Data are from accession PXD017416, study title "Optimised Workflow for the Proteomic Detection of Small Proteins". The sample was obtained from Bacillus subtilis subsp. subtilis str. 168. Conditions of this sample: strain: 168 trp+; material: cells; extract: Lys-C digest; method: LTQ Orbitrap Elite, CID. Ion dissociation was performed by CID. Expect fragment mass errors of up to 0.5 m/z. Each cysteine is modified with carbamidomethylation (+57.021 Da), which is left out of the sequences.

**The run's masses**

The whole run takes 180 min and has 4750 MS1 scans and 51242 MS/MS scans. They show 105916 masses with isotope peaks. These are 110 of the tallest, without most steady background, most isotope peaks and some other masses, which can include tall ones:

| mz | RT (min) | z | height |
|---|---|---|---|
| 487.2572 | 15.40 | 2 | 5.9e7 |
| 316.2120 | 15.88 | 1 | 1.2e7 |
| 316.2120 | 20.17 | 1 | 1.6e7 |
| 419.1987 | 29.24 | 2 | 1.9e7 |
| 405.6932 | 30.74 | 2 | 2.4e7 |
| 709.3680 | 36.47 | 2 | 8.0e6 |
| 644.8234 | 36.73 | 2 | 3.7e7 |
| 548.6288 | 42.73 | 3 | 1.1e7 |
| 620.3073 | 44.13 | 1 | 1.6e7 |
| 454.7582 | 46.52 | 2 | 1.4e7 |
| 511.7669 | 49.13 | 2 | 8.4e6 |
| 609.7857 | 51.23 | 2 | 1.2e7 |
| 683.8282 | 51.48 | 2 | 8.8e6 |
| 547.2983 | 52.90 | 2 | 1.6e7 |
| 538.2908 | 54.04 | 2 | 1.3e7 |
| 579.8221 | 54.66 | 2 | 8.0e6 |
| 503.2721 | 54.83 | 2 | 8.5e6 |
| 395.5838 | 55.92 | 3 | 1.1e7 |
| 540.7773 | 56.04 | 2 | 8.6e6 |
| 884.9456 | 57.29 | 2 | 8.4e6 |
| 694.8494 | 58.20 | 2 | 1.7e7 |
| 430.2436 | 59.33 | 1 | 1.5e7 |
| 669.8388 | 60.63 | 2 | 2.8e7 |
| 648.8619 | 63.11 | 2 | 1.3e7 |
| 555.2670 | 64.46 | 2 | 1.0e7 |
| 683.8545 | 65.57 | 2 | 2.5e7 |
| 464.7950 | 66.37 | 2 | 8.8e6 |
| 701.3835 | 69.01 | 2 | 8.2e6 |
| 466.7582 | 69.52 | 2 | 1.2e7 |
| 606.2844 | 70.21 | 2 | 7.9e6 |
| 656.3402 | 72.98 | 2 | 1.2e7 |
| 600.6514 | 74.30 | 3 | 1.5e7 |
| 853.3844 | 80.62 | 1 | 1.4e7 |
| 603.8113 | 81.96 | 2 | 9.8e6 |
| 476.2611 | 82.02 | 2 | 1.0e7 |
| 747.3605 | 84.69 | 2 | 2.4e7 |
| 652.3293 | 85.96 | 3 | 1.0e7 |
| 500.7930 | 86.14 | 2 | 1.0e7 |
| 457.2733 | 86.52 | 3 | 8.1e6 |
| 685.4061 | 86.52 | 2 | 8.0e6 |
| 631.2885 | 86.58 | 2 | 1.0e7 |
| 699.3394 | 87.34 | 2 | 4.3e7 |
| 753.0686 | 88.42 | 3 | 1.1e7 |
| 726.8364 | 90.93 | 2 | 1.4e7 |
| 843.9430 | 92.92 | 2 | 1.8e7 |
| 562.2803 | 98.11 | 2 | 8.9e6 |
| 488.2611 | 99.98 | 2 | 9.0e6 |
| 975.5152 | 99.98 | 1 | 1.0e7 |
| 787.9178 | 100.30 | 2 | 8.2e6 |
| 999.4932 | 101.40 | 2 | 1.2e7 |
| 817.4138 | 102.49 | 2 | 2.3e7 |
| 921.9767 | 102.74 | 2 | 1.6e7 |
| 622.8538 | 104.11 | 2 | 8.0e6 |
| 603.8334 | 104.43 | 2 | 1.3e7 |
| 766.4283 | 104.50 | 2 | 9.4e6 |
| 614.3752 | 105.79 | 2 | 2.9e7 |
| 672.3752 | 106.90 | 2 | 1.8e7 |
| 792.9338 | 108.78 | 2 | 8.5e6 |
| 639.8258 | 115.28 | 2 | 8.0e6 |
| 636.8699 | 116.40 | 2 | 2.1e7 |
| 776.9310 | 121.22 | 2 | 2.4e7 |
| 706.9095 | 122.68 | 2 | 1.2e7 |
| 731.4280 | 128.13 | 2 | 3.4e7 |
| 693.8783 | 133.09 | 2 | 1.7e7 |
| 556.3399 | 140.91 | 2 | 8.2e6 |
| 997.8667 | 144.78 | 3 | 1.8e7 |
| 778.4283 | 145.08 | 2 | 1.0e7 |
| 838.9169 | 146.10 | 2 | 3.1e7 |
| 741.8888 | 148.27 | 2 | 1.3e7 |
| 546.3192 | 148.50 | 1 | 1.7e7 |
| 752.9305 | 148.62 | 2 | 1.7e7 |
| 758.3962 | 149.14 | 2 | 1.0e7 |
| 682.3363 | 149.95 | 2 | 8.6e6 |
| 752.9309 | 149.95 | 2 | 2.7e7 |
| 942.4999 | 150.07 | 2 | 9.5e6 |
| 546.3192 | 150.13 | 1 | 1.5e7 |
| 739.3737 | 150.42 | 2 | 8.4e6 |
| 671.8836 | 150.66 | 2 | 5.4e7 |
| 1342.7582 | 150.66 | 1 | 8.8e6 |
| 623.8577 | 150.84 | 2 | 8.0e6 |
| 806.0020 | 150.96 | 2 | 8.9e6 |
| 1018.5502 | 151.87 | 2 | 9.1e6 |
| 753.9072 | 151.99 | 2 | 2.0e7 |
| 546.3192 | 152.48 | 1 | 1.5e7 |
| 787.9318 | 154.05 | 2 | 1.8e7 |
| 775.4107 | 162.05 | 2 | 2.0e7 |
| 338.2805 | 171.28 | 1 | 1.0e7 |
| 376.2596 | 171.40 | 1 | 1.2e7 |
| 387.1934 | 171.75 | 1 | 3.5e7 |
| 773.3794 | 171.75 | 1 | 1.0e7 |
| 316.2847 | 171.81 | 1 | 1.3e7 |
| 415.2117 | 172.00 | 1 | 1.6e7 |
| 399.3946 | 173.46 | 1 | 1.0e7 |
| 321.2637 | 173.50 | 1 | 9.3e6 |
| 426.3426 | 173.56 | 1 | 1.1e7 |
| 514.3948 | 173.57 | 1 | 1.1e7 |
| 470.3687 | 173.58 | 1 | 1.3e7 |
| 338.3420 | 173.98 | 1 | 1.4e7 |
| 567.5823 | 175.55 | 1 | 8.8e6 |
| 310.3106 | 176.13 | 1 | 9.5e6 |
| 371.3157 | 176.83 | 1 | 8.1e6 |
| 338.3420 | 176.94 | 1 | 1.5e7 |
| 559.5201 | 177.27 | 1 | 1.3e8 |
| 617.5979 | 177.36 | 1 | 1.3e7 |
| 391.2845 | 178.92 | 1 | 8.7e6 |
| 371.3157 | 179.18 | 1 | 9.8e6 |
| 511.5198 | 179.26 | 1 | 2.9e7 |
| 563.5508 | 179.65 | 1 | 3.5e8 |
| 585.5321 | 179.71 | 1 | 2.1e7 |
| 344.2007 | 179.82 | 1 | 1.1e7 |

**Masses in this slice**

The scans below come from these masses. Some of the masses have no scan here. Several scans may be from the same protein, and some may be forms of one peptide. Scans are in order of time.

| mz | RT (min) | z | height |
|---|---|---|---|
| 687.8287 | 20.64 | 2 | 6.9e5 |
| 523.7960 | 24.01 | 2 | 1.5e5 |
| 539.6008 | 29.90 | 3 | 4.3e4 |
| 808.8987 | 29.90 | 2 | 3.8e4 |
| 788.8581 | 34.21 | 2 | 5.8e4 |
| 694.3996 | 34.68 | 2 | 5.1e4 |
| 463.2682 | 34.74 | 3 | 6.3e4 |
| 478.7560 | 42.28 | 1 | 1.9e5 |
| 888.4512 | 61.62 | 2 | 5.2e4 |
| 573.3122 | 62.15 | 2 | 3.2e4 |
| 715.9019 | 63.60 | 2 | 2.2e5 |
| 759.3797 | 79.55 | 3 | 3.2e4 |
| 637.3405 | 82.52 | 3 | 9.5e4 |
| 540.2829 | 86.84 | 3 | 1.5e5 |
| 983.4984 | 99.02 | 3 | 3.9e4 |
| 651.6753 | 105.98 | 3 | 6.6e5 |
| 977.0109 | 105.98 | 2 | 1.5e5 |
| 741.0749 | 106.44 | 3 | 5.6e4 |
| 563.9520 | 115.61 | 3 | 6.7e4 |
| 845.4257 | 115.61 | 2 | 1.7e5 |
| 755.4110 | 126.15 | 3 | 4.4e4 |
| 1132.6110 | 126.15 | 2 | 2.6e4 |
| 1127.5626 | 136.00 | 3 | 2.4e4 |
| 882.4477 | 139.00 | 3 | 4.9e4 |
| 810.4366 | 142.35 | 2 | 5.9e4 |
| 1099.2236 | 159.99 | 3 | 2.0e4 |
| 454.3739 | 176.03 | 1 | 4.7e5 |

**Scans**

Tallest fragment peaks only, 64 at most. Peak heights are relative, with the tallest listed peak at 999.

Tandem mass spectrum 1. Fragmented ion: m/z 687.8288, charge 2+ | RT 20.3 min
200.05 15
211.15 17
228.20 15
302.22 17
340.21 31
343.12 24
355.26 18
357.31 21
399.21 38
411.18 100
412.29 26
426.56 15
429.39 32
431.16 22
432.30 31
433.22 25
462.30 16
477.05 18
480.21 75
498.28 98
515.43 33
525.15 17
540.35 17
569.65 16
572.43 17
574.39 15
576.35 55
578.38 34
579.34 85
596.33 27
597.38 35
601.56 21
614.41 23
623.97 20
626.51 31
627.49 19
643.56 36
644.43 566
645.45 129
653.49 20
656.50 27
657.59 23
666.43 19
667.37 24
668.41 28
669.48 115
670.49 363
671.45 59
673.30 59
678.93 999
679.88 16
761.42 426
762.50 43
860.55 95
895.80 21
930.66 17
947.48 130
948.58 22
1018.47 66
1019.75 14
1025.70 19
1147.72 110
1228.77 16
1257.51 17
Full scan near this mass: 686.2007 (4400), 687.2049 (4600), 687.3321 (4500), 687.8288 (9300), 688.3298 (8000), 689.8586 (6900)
Rank 1: QVEASVANNEADK 99%
Peak labels: 340.21 -> b3-NH3, 357.31 -> b3, 411.18 -> b4-NH3, 412.29 -> b4-NH3 13C, 462.30 -> y4, 498.28 -> b5-NH3, 515.43 -> b5, 576.35 -> y5, 596.33 -> b6-H2O, 597.38 -> b6-NH3, 614.41 -> b6, 667.37 -> b7-H2O, 668.41 -> b7-NH3, 673.30 -> y6-NH3, 678.93 -> precursor-H2O++, 761.42 -> y7, 762.50 -> y7 13C, 860.55 -> y8, 947.48 -> y9, 948.58 -> y9 13C, 1018.47 -> y10, 1147.72 -> y11

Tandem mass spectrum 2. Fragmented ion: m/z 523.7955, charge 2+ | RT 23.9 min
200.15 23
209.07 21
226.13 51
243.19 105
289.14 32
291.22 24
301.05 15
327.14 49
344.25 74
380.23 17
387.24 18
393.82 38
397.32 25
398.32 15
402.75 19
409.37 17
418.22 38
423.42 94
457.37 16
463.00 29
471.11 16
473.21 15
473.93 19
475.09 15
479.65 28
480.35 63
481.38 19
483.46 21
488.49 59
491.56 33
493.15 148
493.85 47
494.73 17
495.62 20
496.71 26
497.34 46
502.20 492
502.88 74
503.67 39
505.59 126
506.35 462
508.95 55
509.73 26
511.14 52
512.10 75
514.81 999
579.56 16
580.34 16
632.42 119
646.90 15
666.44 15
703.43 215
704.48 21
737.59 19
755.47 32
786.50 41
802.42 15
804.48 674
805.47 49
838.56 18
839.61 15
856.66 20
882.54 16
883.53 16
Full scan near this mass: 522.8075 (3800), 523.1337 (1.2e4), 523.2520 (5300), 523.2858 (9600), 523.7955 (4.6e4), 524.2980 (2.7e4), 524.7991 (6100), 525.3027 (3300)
Rank 1: [Carbamyl]-AKTALTEAAK 45%; alternatively AK[Carbamyl]TALTEAAK 45%
The doubt is over which residue is modified.
Peak labels under the best match: 200.15 -> y2-H2O, 226.13 -> b2-NH3, 243.19 -> b2, 289.14 -> y3, 327.14 -> b3-NH3, 344.25 -> b3, 397.32 -> b4-H2O, 418.22 -> y4, 514.81 -> precursor-H2O++, 632.42 -> y6, 703.43 -> y7, 704.48 -> y7 13C, 786.50 -> y8-H2O, 804.48 -> y8, 805.47 -> y8 13C

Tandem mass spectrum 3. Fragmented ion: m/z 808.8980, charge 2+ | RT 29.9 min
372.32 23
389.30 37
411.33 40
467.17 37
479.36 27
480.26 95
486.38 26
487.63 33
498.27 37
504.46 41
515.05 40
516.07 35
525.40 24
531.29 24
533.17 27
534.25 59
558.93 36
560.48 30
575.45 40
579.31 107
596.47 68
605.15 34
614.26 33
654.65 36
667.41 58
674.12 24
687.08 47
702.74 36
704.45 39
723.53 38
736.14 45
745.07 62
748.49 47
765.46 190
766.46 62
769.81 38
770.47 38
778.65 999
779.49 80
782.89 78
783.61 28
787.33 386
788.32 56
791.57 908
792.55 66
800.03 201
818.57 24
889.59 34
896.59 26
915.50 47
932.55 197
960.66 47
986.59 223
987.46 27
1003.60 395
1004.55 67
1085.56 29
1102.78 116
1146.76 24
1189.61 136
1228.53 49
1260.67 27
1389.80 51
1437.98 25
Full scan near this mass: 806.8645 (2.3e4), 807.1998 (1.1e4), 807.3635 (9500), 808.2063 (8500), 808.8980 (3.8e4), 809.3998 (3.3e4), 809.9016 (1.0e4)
Against scan 1, this peptide measures about 242.14 Da heavier. Moved by the same mass: that scan's y4 to 704.45 (y6 here), y5 to 818.57 (y7 here), y7 to 1003.60 (y9 here), y8 to 1102.78 (y10 here), y9 to 1189.61 (y11 here).
Rank 1: QVEASVANNEADK[Carbamyl]AK 85%
Peak labels: 372.32 -> y3-NH3, 389.30 -> y3, 411.33 -> b4-NH3, 486.38 -> y4-H2O, 498.27 -> b5-NH3, 504.46 -> y4, 575.45 -> y5, 596.47 -> b6-H2O, 667.41 -> b7-H2O, 704.45 -> y6, 745.07 -> y14++, 800.03 -> precursor-H2O++, 818.57 -> y7, 896.59 -> b9-NH3, 915.50 -> y8-NH3, 932.55 -> y8, 986.59 -> y9-NH3, 987.46 -> y9-NH3 13C, 1003.60 -> y9, 1004.55 -> y9 13C, 1102.78 -> y10, 1189.61 -> y11, 1228.53 -> b12, 1260.67 -> y12, 1389.80 -> y13

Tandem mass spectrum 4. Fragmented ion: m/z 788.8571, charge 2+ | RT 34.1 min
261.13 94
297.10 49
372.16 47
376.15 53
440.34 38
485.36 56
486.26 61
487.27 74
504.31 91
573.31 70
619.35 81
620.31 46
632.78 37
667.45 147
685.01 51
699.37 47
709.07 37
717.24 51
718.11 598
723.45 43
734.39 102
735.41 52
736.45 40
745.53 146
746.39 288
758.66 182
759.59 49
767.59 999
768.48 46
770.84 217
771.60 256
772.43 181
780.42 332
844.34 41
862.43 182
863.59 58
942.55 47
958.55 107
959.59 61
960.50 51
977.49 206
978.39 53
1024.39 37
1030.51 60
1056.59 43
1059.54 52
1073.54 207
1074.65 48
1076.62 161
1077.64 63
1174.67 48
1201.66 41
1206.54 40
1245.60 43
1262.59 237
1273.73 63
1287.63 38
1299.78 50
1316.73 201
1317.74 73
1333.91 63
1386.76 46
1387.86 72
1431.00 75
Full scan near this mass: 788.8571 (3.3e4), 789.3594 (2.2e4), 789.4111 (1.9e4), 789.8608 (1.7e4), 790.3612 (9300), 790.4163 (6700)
Rank 1: [Carbamyl]-VTAGEVDKDDQDNK 85%
Peak labels: 261.13 -> y2, 372.16 -> b4, 376.15 -> y3, 486.26 -> y4-H2O, 487.27 -> y4-NH3, 504.31 -> y4, 619.35 -> y5, 667.45 -> y12++, 717.24 -> y6-NH3, 718.11 -> y13++, 734.39 -> y6, 735.41 -> y6 13C, 862.43 -> y7, 863.59 -> y7 13C, 958.55 -> b9, 977.49 -> y8, 978.39 -> y8 13C, 1056.59 -> b10-NH3, 1059.54 -> y9-NH3, 1073.54 -> b10, 1074.65 -> b10 13C, 1076.62 -> y9, 1077.64 -> y9 13C, 1201.66 -> b11, 1245.60 -> y11-NH3, 1262.59 -> y11, 1316.73 -> b12, 1317.74 -> b12 13C

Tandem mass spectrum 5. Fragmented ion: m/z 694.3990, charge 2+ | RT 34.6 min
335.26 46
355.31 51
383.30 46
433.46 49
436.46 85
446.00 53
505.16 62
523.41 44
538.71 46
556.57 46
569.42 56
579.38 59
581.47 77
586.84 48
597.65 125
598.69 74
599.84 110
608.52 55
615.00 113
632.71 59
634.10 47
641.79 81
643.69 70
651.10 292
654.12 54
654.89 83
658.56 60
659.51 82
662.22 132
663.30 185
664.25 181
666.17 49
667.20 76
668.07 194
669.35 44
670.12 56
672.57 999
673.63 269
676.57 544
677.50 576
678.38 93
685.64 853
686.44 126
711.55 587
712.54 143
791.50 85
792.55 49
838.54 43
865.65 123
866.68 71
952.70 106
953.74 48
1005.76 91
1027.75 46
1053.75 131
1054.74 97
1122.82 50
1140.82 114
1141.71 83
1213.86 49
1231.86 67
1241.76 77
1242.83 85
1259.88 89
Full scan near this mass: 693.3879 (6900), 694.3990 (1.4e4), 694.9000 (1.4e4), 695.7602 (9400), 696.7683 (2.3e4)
Rank 1: RILTINPGSTSTK 99%
Peak labels: 335.26 -> y3, 355.31 -> a3, 383.30 -> b3, 436.46 -> y4, 523.41 -> y5, 597.65 -> b5, 659.51 -> y7-H2O, 677.50 -> y7, 678.38 -> y7 13C, 685.64 -> precursor-H2O++, 711.55 -> b6, 712.54 -> b6 13C, 791.50 -> y8, 792.55 -> y8 13C, 865.65 -> b8, 866.68 -> b8 13C, 952.70 -> b9, 953.74 -> b9 13C, 1005.76 -> y10, 1053.75 -> b10, 1054.74 -> b10 13C, 1122.82 -> b11-H2O, 1140.82 -> b11, 1141.71 -> b11 13C, 1231.86 -> y12, 1241.76 -> b12

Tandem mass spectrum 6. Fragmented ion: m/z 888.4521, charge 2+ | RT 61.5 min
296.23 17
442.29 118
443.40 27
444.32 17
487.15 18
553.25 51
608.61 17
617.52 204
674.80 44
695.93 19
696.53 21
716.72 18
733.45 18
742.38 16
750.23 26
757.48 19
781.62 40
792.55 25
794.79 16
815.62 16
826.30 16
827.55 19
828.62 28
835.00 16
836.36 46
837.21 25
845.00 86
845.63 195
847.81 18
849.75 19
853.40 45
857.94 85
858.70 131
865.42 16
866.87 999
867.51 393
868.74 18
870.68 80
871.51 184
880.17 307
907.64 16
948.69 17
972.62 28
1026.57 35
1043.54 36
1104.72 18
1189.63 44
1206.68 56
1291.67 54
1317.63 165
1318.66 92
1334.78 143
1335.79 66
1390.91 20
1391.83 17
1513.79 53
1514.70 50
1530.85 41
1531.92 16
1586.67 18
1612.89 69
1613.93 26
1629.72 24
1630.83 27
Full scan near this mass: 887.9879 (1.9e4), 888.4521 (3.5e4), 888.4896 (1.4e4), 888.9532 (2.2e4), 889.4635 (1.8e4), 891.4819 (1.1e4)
Rank 1: [Carbamyl]-GVVEDERGSAYQPVVK 75%
Peak labels: 442.29 -> y4, 443.40 -> y4 13C, 617.52 -> y11++, 828.62 -> b7, 867.51 -> b8-H2O, 972.62 -> b9, 1026.57 -> b10-NH3, 1043.54 -> b10, 1189.63 -> b11-NH3, 1206.68 -> b11, 1317.63 -> b12-NH3, 1318.66 -> b12-NH3 13C, 1334.78 -> b12, 1335.79 -> b12 13C, 1513.79 -> b14-NH3, 1514.70 -> b14-NH3 13C, 1530.85 -> b14, 1531.92 -> b14 13C, 1612.89 -> b15-NH3, 1613.93 -> b15-NH3 13C, 1629.72 -> b15, 1630.83 -> b15 13C

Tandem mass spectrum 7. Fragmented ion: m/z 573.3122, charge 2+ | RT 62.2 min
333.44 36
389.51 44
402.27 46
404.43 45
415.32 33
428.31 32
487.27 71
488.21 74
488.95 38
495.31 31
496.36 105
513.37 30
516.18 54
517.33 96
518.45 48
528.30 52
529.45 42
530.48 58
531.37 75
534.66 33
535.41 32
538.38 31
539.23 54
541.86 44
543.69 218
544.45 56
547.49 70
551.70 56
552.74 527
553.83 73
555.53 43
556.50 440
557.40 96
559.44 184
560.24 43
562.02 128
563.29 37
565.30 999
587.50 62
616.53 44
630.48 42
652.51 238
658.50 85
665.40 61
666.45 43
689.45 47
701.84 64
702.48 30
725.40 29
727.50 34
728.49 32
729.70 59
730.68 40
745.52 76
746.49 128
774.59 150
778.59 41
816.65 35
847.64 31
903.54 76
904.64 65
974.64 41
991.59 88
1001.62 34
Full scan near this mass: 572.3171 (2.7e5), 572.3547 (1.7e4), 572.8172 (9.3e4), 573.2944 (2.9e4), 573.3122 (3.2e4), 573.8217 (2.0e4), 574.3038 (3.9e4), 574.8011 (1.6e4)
Rank 1: not identified

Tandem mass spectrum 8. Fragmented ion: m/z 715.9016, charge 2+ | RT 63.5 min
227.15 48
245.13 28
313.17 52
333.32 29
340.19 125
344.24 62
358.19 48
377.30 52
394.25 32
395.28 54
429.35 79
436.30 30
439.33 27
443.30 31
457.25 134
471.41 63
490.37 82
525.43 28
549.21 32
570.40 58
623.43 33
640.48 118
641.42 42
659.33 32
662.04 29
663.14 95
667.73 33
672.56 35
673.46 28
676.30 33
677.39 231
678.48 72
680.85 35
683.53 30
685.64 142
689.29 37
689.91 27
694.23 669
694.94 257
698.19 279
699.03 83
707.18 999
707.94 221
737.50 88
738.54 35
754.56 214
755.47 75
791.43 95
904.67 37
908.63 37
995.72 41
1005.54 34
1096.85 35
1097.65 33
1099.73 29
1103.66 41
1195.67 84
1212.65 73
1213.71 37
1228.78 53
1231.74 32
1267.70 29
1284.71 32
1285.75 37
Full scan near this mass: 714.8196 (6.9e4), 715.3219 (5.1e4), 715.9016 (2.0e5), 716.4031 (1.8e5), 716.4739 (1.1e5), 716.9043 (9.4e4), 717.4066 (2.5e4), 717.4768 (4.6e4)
Relative to scan 5, this peptide measures about 43.01 Da heavier. Shared peaks include scan 5's y4, y7, y8, y10 and y12. Shifted by that mass: scan 5's b5 to 640.48, b6 to 754.56, b8 to 908.63, b9 to 995.72, b10 to 1096.85.
Rank 1: [Carbamyl]-RILTINPGSTSTK 85%
Peak labels: 313.17 -> b2, 436.30 -> y4, 623.43 -> b5-NH3, 640.48 -> b5, 641.42 -> b5 13C, 659.33 -> y7-H2O, 677.39 -> y7, 678.48 -> y7 13C, 707.18 -> precursor-H2O++, 737.50 -> b6-NH3, 738.54 -> b6-NH3 13C, 754.56 -> b6, 755.47 -> b6 13C, 791.43 -> y8, 904.67 -> y9, 908.63 -> b8, 995.72 -> b9, 1005.54 -> y10, 1096.85 -> b10, 1231.74 -> y12, 1267.70 -> b12-NH3, 1284.71 -> b12

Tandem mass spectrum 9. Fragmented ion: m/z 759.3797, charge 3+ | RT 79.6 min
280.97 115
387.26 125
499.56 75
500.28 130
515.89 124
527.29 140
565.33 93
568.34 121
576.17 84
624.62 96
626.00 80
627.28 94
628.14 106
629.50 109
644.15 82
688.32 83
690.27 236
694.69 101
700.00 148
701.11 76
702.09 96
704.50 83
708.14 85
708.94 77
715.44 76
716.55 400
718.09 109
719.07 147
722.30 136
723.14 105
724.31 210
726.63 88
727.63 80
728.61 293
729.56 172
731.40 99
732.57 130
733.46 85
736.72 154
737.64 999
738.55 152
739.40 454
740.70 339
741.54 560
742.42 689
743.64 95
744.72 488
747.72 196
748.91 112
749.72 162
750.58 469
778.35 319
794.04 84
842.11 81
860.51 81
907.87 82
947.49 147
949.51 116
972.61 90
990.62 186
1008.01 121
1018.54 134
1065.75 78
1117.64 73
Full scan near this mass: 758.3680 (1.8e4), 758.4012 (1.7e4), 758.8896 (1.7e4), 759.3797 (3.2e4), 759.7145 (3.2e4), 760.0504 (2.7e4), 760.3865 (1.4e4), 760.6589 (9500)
Relative to scan 1, this peptide measures about 901.47 Da heavier. Recurring here: that scan's y5, y8, y9 and y10.
Rank 1: SAMRTAIK[Carbamyl]QVEASVANNEADK 65%; alternatively [Carbamyl]-SAMRTAIKQVEASVANNEADK 15%
The doubt is over which residue is modified.
Peak labels under the best match: 565.33 -> b10++ or y11-H2O++, 576.17 -> y5, 688.32 -> y13++, 690.27 -> y6, 700.00 -> b13-H2O++, 731.40 -> b7, 794.04 -> b15++, 860.51 -> y8, 947.49 -> y9, 972.61 -> b18++, 1008.01 -> b19++, 1018.54 -> y10, 1065.75 -> b20++

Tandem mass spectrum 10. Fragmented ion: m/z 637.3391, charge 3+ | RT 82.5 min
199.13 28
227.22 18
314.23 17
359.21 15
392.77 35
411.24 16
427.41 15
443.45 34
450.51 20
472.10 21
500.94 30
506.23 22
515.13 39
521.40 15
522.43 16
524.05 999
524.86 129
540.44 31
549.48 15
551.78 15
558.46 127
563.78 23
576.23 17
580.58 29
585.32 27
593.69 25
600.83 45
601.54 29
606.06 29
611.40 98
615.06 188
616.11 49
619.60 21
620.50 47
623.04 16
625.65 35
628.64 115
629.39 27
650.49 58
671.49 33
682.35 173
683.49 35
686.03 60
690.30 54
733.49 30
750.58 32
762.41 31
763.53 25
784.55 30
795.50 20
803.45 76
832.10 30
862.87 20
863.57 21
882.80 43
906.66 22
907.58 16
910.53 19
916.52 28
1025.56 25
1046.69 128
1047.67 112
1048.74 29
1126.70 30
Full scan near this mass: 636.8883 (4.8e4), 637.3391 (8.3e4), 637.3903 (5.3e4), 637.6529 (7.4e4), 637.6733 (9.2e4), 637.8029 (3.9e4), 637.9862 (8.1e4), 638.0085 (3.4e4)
Rank 1: VHHIALLTDDIAAEYTK 99%
Peak labels: 443.45 -> b8++, 558.46 -> b5 or b10++, 563.78 -> y10++, 611.40 -> y5, 615.06 -> b11++, 620.50 -> y11++, 650.49 -> b12++, 671.49 -> b6, 682.35 -> y6, 683.49 -> y6 13C, 686.03 -> b13++, 750.58 -> b14++, 784.55 -> b7, 832.10 -> b15++, 882.80 -> b16++, 910.53 -> y8, 1025.56 -> y9, 1126.70 -> y10

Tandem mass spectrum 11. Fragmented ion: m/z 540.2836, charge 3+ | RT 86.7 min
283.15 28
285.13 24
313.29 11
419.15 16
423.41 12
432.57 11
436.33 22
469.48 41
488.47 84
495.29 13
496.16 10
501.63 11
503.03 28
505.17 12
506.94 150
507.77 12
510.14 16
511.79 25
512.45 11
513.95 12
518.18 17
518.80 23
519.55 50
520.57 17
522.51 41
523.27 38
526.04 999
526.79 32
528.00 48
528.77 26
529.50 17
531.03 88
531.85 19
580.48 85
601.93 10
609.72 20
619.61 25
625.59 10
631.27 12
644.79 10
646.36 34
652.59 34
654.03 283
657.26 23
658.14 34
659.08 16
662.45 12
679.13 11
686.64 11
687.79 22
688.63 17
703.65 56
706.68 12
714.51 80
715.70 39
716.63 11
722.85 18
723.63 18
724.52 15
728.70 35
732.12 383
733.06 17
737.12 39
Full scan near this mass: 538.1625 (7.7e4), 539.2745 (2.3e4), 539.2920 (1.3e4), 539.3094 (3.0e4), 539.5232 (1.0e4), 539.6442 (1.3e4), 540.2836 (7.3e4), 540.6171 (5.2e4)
Rank 1: [Carbamyl]-IGVFHNERSIFEK 85%
Peak labels: 285.13 -> a3, 488.47 -> y12+++, 511.79 -> y8++, 580.48 -> y9++, 654.03 -> y10++, 732.12 -> y12++

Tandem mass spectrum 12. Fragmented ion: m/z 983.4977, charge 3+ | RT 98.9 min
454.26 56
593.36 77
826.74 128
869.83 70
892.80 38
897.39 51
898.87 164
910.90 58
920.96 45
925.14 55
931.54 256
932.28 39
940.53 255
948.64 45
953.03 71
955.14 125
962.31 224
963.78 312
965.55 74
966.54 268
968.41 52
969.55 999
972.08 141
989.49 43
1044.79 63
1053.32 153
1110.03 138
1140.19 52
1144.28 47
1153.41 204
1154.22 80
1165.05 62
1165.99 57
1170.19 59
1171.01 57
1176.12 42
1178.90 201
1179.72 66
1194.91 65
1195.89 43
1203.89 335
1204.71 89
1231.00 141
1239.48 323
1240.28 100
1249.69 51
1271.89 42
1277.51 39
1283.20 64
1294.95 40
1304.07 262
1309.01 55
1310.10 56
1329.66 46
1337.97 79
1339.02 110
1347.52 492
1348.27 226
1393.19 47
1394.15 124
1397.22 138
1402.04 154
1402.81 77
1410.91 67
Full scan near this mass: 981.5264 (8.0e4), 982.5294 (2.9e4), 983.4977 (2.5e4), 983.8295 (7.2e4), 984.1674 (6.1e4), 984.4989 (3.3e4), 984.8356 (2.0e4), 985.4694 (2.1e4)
Rank 1: [Carbamyl]-LVSEATSLQGVTRTNVSSRYYPYGEK 80%
Peak labels: 454.26 -> b4-H2O, 593.36 -> y5, 826.74 -> y22+++, 898.87 -> y24+++, 910.90 -> y15++, 931.54 -> y25+++, 1053.32 -> y18++, 1110.03 -> y19++, 1153.41 -> y20++, 1178.90 -> b21++, 1203.89 -> y21++, 1239.48 -> y22++, 1249.69 -> y10, 1304.07 -> y23++, 1347.52 -> y24++, 1402.04 -> b25++

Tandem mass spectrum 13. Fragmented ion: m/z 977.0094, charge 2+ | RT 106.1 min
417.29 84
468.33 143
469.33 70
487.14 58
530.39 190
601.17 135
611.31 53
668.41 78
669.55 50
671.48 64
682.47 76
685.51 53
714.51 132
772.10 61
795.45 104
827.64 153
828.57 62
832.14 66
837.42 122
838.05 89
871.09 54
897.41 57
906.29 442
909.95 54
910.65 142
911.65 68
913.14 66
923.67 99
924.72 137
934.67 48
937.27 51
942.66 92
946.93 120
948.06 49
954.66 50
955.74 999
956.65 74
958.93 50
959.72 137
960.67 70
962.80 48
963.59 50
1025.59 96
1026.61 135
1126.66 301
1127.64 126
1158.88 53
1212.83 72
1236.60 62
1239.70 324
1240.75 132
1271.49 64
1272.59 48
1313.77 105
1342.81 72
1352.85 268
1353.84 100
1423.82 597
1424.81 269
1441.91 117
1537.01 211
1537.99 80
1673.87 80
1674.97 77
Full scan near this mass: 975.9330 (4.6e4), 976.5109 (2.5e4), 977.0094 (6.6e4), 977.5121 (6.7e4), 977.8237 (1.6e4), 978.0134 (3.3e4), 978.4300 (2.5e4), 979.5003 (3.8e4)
Against scan 10, the neutral mass is about 43.01 Da heavier. Recurring here: scan 10's y5, y6, y9 and y10. Moved by the same mass: that scan's b6 to 714.51, b7 to 827.64.
Rank 1: [Carbamyl]-VHHIALLTDDIAAEYTK 85%
Peak labels: 417.29 -> b3, 530.39 -> b4, 601.17 -> b5, 611.31 -> y5, 682.47 -> y6, 714.51 -> b6, 795.45 -> y7, 827.64 -> b7, 828.57 -> b7 13C, 837.42 -> y15++, 906.29 -> y16++, 910.65 -> y8 or b8-H2O, 1025.59 -> y9, 1126.66 -> y10, 1127.64 -> y10 13C, 1158.88 -> b10, 1239.70 -> y11, 1240.75 -> y11 13C, 1342.81 -> b12, 1352.85 -> y12, 1353.84 -> y12 13C, 1423.82 -> y13, 1424.81 -> y13 13C, 1537.01 -> y14, 1537.99 -> y14 13C, 1673.87 -> y15, 1674.97 -> y15 13C

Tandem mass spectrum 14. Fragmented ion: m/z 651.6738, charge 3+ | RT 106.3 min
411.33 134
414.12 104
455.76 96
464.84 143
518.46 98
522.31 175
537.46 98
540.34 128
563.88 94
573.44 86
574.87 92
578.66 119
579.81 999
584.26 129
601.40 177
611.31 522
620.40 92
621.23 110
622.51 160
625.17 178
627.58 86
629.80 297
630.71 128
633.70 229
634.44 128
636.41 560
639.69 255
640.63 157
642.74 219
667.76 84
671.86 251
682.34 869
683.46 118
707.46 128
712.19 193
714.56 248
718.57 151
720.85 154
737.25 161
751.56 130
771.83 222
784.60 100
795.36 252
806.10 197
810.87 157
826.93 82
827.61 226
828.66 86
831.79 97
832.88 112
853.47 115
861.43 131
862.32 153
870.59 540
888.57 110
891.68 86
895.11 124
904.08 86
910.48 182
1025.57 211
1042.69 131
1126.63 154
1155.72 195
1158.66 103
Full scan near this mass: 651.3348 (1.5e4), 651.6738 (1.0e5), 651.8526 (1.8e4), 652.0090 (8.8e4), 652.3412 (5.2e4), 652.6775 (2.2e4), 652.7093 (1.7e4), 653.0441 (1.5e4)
The same neutral mass as scan 13, in a different charge state and at about the same time. The peaks in common include scan 13's b5, b7, b10, y5, y6, y7, y9 and y10.
Rank 1: [Carbamyl]-VHHIALLTDDIAAEYTK 65%
Peak labels: 411.33 -> y3, 464.84 -> b8++, 522.31 -> b9++ or y4-H2O, 540.34 -> y4, 563.88 -> y10++, 579.81 -> b10++, 601.40 -> b5, 611.31 -> y5, 620.40 -> y11++, 636.41 -> b11++, 671.86 -> b12++, 682.34 -> y6, 683.46 -> y6 13C, 707.46 -> b13++, 795.36 -> y7, 827.61 -> b7, 828.66 -> b7 13C, 853.47 -> b15++, 904.08 -> b16++, 910.48 -> y8, 1025.57 -> y9, 1126.63 -> y10, 1158.66 -> b10

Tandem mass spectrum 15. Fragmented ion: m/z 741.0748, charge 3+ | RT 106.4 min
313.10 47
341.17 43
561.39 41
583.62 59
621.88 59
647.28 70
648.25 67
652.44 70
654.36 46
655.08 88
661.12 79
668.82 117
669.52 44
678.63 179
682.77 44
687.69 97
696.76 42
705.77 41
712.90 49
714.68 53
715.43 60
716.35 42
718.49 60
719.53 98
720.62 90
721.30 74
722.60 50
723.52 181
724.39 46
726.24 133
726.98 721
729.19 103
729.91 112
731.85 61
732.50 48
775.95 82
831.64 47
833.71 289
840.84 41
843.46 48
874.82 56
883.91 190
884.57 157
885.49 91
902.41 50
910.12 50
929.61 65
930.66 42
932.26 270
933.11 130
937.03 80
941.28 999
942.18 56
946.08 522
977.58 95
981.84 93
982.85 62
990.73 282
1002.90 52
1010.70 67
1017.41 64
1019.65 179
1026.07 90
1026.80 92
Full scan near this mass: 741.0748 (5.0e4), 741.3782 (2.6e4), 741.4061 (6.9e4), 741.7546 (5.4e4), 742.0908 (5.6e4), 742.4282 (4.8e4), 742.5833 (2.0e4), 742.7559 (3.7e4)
Rank 1: GLAVNTDVPEIGIVPGELGDKK 90%
Peak labels: 341.17 -> b4, 654.36 -> b7-NH3, 726.24 -> y14++, 775.95 -> y15++, 831.64 -> b17++, 833.71 -> y16++, 843.46 -> y8, 883.91 -> y17++, 941.28 -> y18++, 990.73 -> y19++, 1026.07 -> y20++

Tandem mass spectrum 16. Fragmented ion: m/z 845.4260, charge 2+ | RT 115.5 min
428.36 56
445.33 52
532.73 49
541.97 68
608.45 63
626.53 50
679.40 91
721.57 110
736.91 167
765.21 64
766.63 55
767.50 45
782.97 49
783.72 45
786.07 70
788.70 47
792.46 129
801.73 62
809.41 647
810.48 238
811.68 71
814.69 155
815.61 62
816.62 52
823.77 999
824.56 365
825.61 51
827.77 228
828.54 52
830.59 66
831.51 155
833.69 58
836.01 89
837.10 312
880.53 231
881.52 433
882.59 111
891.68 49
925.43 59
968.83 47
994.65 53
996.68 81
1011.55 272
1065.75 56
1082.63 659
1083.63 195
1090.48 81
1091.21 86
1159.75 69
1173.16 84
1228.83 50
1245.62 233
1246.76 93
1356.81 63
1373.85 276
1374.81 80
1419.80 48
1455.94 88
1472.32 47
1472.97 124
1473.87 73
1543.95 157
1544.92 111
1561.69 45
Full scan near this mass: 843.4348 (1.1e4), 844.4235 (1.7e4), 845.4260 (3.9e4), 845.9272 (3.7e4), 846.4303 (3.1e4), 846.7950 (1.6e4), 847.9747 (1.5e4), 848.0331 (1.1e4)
Rank 1: [Carbamyl]-ARFIYDAMAYQVAK 85%
Peak labels: 428.36 -> y4-NH3, 445.33 -> y4, 608.45 -> y5, 679.40 -> y6, 736.91 -> b12++, 788.70 -> y13++, 792.46 -> b6-NH3, 809.41 -> b6, 810.48 -> y7, 880.53 -> b7, 881.52 -> y8, 882.59 -> y8 13C, 994.65 -> b8-NH3, 996.68 -> y9, 1011.55 -> b8, 1082.63 -> b9, 1083.63 -> b9 13C, 1159.75 -> y10, 1245.62 -> b10, 1246.76 -> b10 13C, 1356.81 -> b11-NH3, 1419.80 -> y12, 1543.95 -> b13, 1544.92 -> b13 13C

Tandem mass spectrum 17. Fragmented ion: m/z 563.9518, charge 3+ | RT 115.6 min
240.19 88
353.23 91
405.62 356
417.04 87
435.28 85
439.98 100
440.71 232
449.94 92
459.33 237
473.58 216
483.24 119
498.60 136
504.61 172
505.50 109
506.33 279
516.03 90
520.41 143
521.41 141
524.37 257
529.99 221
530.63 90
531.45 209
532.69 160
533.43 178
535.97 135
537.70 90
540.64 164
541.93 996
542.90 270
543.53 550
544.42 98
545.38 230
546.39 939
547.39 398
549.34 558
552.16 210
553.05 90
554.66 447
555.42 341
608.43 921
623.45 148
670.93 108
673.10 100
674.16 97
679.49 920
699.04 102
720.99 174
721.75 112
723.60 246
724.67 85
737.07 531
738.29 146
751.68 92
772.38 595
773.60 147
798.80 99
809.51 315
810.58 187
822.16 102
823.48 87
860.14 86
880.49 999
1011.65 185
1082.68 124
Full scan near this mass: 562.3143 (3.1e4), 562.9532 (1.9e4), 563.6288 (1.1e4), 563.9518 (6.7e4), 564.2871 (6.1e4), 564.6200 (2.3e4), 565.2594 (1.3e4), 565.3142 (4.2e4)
The same neutral mass as scan 16, at another charge and at about the same time. Shared peaks include that scan's b6, b7, b8, b9, b12++, y5 and y6.
Rank 1: [Carbamyl]-ARFIYDAMAYQVAK 70%
Peak labels: 405.62 -> y7++ or b6++, 506.33 -> b8++, 531.45 -> b4, 541.93 -> b9++, 608.43 -> y5, 623.45 -> b10++, 679.49 -> y6, 737.07 -> b12++, 772.38 -> b13++, 809.51 -> b6, 880.49 -> b7, 1011.65 -> b8, 1082.68 -> b9

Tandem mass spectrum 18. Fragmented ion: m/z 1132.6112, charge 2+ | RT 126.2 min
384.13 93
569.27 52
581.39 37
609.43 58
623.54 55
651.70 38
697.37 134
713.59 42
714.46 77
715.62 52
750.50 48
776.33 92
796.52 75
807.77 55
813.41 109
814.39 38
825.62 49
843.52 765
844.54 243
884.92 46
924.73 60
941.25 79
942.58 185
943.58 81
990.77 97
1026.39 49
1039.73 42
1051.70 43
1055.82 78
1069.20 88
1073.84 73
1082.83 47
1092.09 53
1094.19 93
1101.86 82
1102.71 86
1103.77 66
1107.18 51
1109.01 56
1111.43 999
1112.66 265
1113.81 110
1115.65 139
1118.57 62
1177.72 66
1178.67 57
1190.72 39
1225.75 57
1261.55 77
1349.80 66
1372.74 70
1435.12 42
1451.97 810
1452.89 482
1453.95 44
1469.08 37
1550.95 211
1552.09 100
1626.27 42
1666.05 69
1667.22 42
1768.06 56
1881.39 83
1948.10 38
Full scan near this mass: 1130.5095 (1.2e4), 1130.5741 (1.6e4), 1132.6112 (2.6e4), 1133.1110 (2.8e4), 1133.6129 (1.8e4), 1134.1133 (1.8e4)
Against scan 15, the neutral mass is about 43.01 Da heavier. Shared peaks include that scan's y8, y15++, y18++, y19++ and y20++. Shifted by that mass: that scan's b4 to 384.13.
Rank 1: [Carbamyl]-GLAVNTDVPEIGIVPGELGDKK 85%
Peak labels: 384.13 -> b4, 581.39 -> b6-H2O, 697.37 -> b7-NH3, 714.46 -> b7, 776.33 -> y15++, 796.52 -> b8-NH3, 813.41 -> b8, 814.39 -> b8 13C, 825.62 -> y8-H2O, 843.52 -> y8, 844.54 -> y8 13C, 924.73 -> y9-H2O, 941.25 -> y18++, 942.58 -> y9, 943.58 -> y9 13C, 990.77 -> y19++, 1026.39 -> y20++, 1039.73 -> b10, 1055.82 -> y10, 1082.83 -> y21++, 1225.75 -> y12, 1451.97 -> y14, 1452.89 -> y14 13C, 1550.95 -> y15, 1552.09 -> y15 13C, 1666.05 -> y16, 1667.22 -> y16 13C

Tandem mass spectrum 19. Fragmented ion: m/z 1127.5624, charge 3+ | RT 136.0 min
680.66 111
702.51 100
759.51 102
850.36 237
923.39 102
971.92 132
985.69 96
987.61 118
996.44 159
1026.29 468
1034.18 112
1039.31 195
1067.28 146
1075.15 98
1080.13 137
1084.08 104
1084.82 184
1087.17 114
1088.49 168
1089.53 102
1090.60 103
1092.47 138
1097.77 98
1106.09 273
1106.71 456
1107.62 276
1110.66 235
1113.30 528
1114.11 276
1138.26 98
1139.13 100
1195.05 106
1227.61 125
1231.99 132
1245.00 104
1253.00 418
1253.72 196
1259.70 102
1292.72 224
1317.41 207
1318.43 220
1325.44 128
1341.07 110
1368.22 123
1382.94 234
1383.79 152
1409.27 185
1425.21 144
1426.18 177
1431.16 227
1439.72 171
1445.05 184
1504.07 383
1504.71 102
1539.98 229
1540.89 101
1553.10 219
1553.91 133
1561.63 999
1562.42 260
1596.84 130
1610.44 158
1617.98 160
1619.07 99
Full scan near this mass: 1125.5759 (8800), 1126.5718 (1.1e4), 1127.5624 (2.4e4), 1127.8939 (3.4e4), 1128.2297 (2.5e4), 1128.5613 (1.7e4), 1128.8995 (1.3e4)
Rank 1: [Carbamyl]-FDAVCARGGLLRPIEGGTYVVNDEMIEDLK 55%
Peak labels: 1026.29 -> y28+++, 1039.31 -> b19++, 1088.49 -> b20++ or y9-H2O, 1090.60 -> b10, 1106.71 -> y9, 1107.62 -> y9 13C, 1138.26 -> b21++, 1195.05 -> b22++, 1253.00 -> b23++, 1259.70 -> y23++, 1317.41 -> b24++, 1382.94 -> b25++, 1504.07 -> b27++, 1561.63 -> b28++, 1617.98 -> b29++

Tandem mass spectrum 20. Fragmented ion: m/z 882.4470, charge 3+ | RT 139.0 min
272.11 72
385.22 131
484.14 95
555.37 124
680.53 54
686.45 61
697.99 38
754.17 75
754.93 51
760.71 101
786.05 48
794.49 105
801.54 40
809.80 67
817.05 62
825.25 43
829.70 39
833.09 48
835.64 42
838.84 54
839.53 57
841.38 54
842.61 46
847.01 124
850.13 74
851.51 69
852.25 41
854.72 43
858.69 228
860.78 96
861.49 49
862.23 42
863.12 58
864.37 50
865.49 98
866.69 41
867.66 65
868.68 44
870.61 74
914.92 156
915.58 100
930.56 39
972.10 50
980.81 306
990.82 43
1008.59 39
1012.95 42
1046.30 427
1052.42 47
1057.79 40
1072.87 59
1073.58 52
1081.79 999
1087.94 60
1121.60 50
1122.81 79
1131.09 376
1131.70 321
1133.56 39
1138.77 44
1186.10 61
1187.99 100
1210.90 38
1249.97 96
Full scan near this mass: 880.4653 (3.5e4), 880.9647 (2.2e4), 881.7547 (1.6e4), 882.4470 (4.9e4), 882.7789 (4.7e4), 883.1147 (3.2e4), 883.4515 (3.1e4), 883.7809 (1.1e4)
Rank 1: [Carbamyl]-DLLVAMMIQNVQDRGGSHYVVEK 85%
Peak labels: 272.11 -> b2, 385.22 -> b3, 555.37 -> b5, 686.45 -> b6, 794.49 -> y14++, 858.69 -> y15++, 861.49 -> y7, 914.92 -> y16++, 930.56 -> b8, 980.81 -> y17++, 1046.30 -> y18++, 1081.79 -> y19++, 1131.09 -> y20++, 1131.70 -> y10, 1187.99 -> y21++, 1249.97 -> b22++

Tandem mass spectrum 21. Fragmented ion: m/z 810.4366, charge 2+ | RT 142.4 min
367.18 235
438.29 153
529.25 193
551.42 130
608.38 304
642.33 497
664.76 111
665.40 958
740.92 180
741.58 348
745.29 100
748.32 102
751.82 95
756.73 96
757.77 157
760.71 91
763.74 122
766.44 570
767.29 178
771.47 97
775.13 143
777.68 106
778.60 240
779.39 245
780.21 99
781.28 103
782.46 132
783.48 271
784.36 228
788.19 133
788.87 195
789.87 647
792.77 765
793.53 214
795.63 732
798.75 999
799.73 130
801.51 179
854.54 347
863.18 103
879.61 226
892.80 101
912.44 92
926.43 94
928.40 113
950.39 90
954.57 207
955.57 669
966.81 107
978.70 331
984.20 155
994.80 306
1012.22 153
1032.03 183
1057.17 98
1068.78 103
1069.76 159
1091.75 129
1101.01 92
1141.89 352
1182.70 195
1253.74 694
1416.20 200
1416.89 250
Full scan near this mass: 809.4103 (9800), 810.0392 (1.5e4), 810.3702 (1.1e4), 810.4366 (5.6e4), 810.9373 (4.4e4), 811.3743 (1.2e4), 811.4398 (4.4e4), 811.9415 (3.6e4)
Rank 1: [Carbamyl]-GEVEAIVLTGGLAYGK 90%
Peak labels: 367.18 -> y3, 438.29 -> y4, 529.25 -> b5, 551.42 -> y5, 608.38 -> y6, 642.33 -> b6, 665.40 -> y7, 741.58 -> b7, 760.71 -> y15++, 766.44 -> y8, 767.29 -> y8 13C, 801.51 -> precursor-H2O++, 854.54 -> b8, 879.61 -> y9, 955.57 -> b9, 978.70 -> y10, 1069.76 -> b11, 1091.75 -> y11, 1182.70 -> b12, 1253.74 -> b13, 1416.89 -> b14

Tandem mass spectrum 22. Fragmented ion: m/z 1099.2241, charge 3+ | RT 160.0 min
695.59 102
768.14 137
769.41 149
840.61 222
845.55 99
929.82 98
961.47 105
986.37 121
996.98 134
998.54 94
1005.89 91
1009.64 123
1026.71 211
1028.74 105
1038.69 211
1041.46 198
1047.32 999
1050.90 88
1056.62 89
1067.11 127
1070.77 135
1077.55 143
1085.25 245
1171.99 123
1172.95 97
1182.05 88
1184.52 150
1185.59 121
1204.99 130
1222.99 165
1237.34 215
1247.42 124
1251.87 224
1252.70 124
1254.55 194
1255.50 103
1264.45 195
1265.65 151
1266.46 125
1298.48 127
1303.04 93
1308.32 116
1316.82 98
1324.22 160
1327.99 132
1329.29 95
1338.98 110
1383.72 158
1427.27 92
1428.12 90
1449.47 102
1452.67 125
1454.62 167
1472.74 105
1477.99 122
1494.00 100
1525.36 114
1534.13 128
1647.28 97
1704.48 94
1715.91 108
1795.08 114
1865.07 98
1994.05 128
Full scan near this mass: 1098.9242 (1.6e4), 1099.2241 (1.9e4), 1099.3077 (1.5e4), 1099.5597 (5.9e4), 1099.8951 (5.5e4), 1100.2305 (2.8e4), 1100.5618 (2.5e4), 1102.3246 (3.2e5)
Rank 1: unknown

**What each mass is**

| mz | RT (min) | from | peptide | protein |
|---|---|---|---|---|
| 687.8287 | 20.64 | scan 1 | QVEASVANNEADK | rpsT |
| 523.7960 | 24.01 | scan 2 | [Carbamyl]-AKTALTEAAK (site uncertain) | rpsT |
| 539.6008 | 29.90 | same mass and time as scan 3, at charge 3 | QVEASVANNEADK[Carbamyl]AK | rpsT |
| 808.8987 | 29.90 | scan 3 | QVEASVANNEADK[Carbamyl]AK | rpsT |
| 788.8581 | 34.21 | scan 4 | [Carbamyl]-VTAGEVDKDDQDNK | pbpC |
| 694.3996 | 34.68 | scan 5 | RILTINPGSTSTK | buk |
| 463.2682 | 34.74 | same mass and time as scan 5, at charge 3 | RILTINPGSTSTK | buk |
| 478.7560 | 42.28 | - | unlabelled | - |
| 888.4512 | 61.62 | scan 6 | [Carbamyl]-GVVEDERGSAYQPVVK (uncertain) | pbpC, if the peptide is right |
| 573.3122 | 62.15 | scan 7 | unlabelled | - |
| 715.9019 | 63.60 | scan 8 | [Carbamyl]-RILTINPGSTSTK | buk |
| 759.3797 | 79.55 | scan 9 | SAMRTAIK[Carbamyl]QVEASVANNEADK (uncertain) | rpsT, if the peptide is right |
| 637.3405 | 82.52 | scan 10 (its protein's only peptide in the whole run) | VHHIALLTDDIAAEYTK | ywbC (rests on one peptide) |
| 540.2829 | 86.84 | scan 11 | [Carbamyl]-IGVFHNERSIFEK | buk |
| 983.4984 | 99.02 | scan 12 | [Carbamyl]-LVSEATSLQGVTRTNVSSRYYPYGEK (uncertain) | pbpC, if the peptide is right |
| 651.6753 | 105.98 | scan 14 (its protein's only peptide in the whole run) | [Carbamyl]-VHHIALLTDDIAAEYTK (uncertain) | ywbC, if the peptide is right (rests on one peptide) |
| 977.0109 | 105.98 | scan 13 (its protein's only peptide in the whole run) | [Carbamyl]-VHHIALLTDDIAAEYTK | ywbC (rests on one peptide) |
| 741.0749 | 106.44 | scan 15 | GLAVNTDVPEIGIVPGELGDKK | pbpC |
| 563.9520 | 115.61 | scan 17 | [Carbamyl]-ARFIYDAMAYQVAK (uncertain) | buk, if the peptide is right |
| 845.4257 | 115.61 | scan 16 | [Carbamyl]-ARFIYDAMAYQVAK | buk |
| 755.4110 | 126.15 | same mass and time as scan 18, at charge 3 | [Carbamyl]-GLAVNTDVPEIGIVPGELGDKK | pbpC |
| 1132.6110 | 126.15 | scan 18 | [Carbamyl]-GLAVNTDVPEIGIVPGELGDKK | pbpC |
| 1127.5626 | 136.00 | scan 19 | [Carbamyl]-FDAVCARGGLLRPIEGGTYVVNDEMIEDLK (uncertain) | buk, if the peptide is right |
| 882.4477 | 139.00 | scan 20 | [Carbamyl]-DLLVAMMIQNVQDRGGSHYVVEK | pbpC |
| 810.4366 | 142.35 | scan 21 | [Carbamyl]-GEVEAIVLTGGLAYGK | buk |
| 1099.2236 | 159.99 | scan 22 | unlabelled | - |
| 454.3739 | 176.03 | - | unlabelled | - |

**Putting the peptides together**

- Scans 1, 2 and 3: 3 peptides of Small ribosomal subunit protein bS20 (rpsT, P21477). These scans cover residues 34-56 of its 88 residues. Scan 9 may belong here too.
- Scans 4, 15, 18 and 20: 3 peptides of Penicillin-binding protein 3 (pbpC, P42971). These scans cover residues 81-94, 169-190 and 638-660 of its 668 residues. Scans 6 and 12 may belong here too.
- Scans 5, 8, 11, 16 and 21: 4 peptides of Probable butyrate kinase (buk, P54532). These scans cover residues 9-34, 276-289 and 300-315 of its 363 residues. Scans 17 and 19 may belong here too.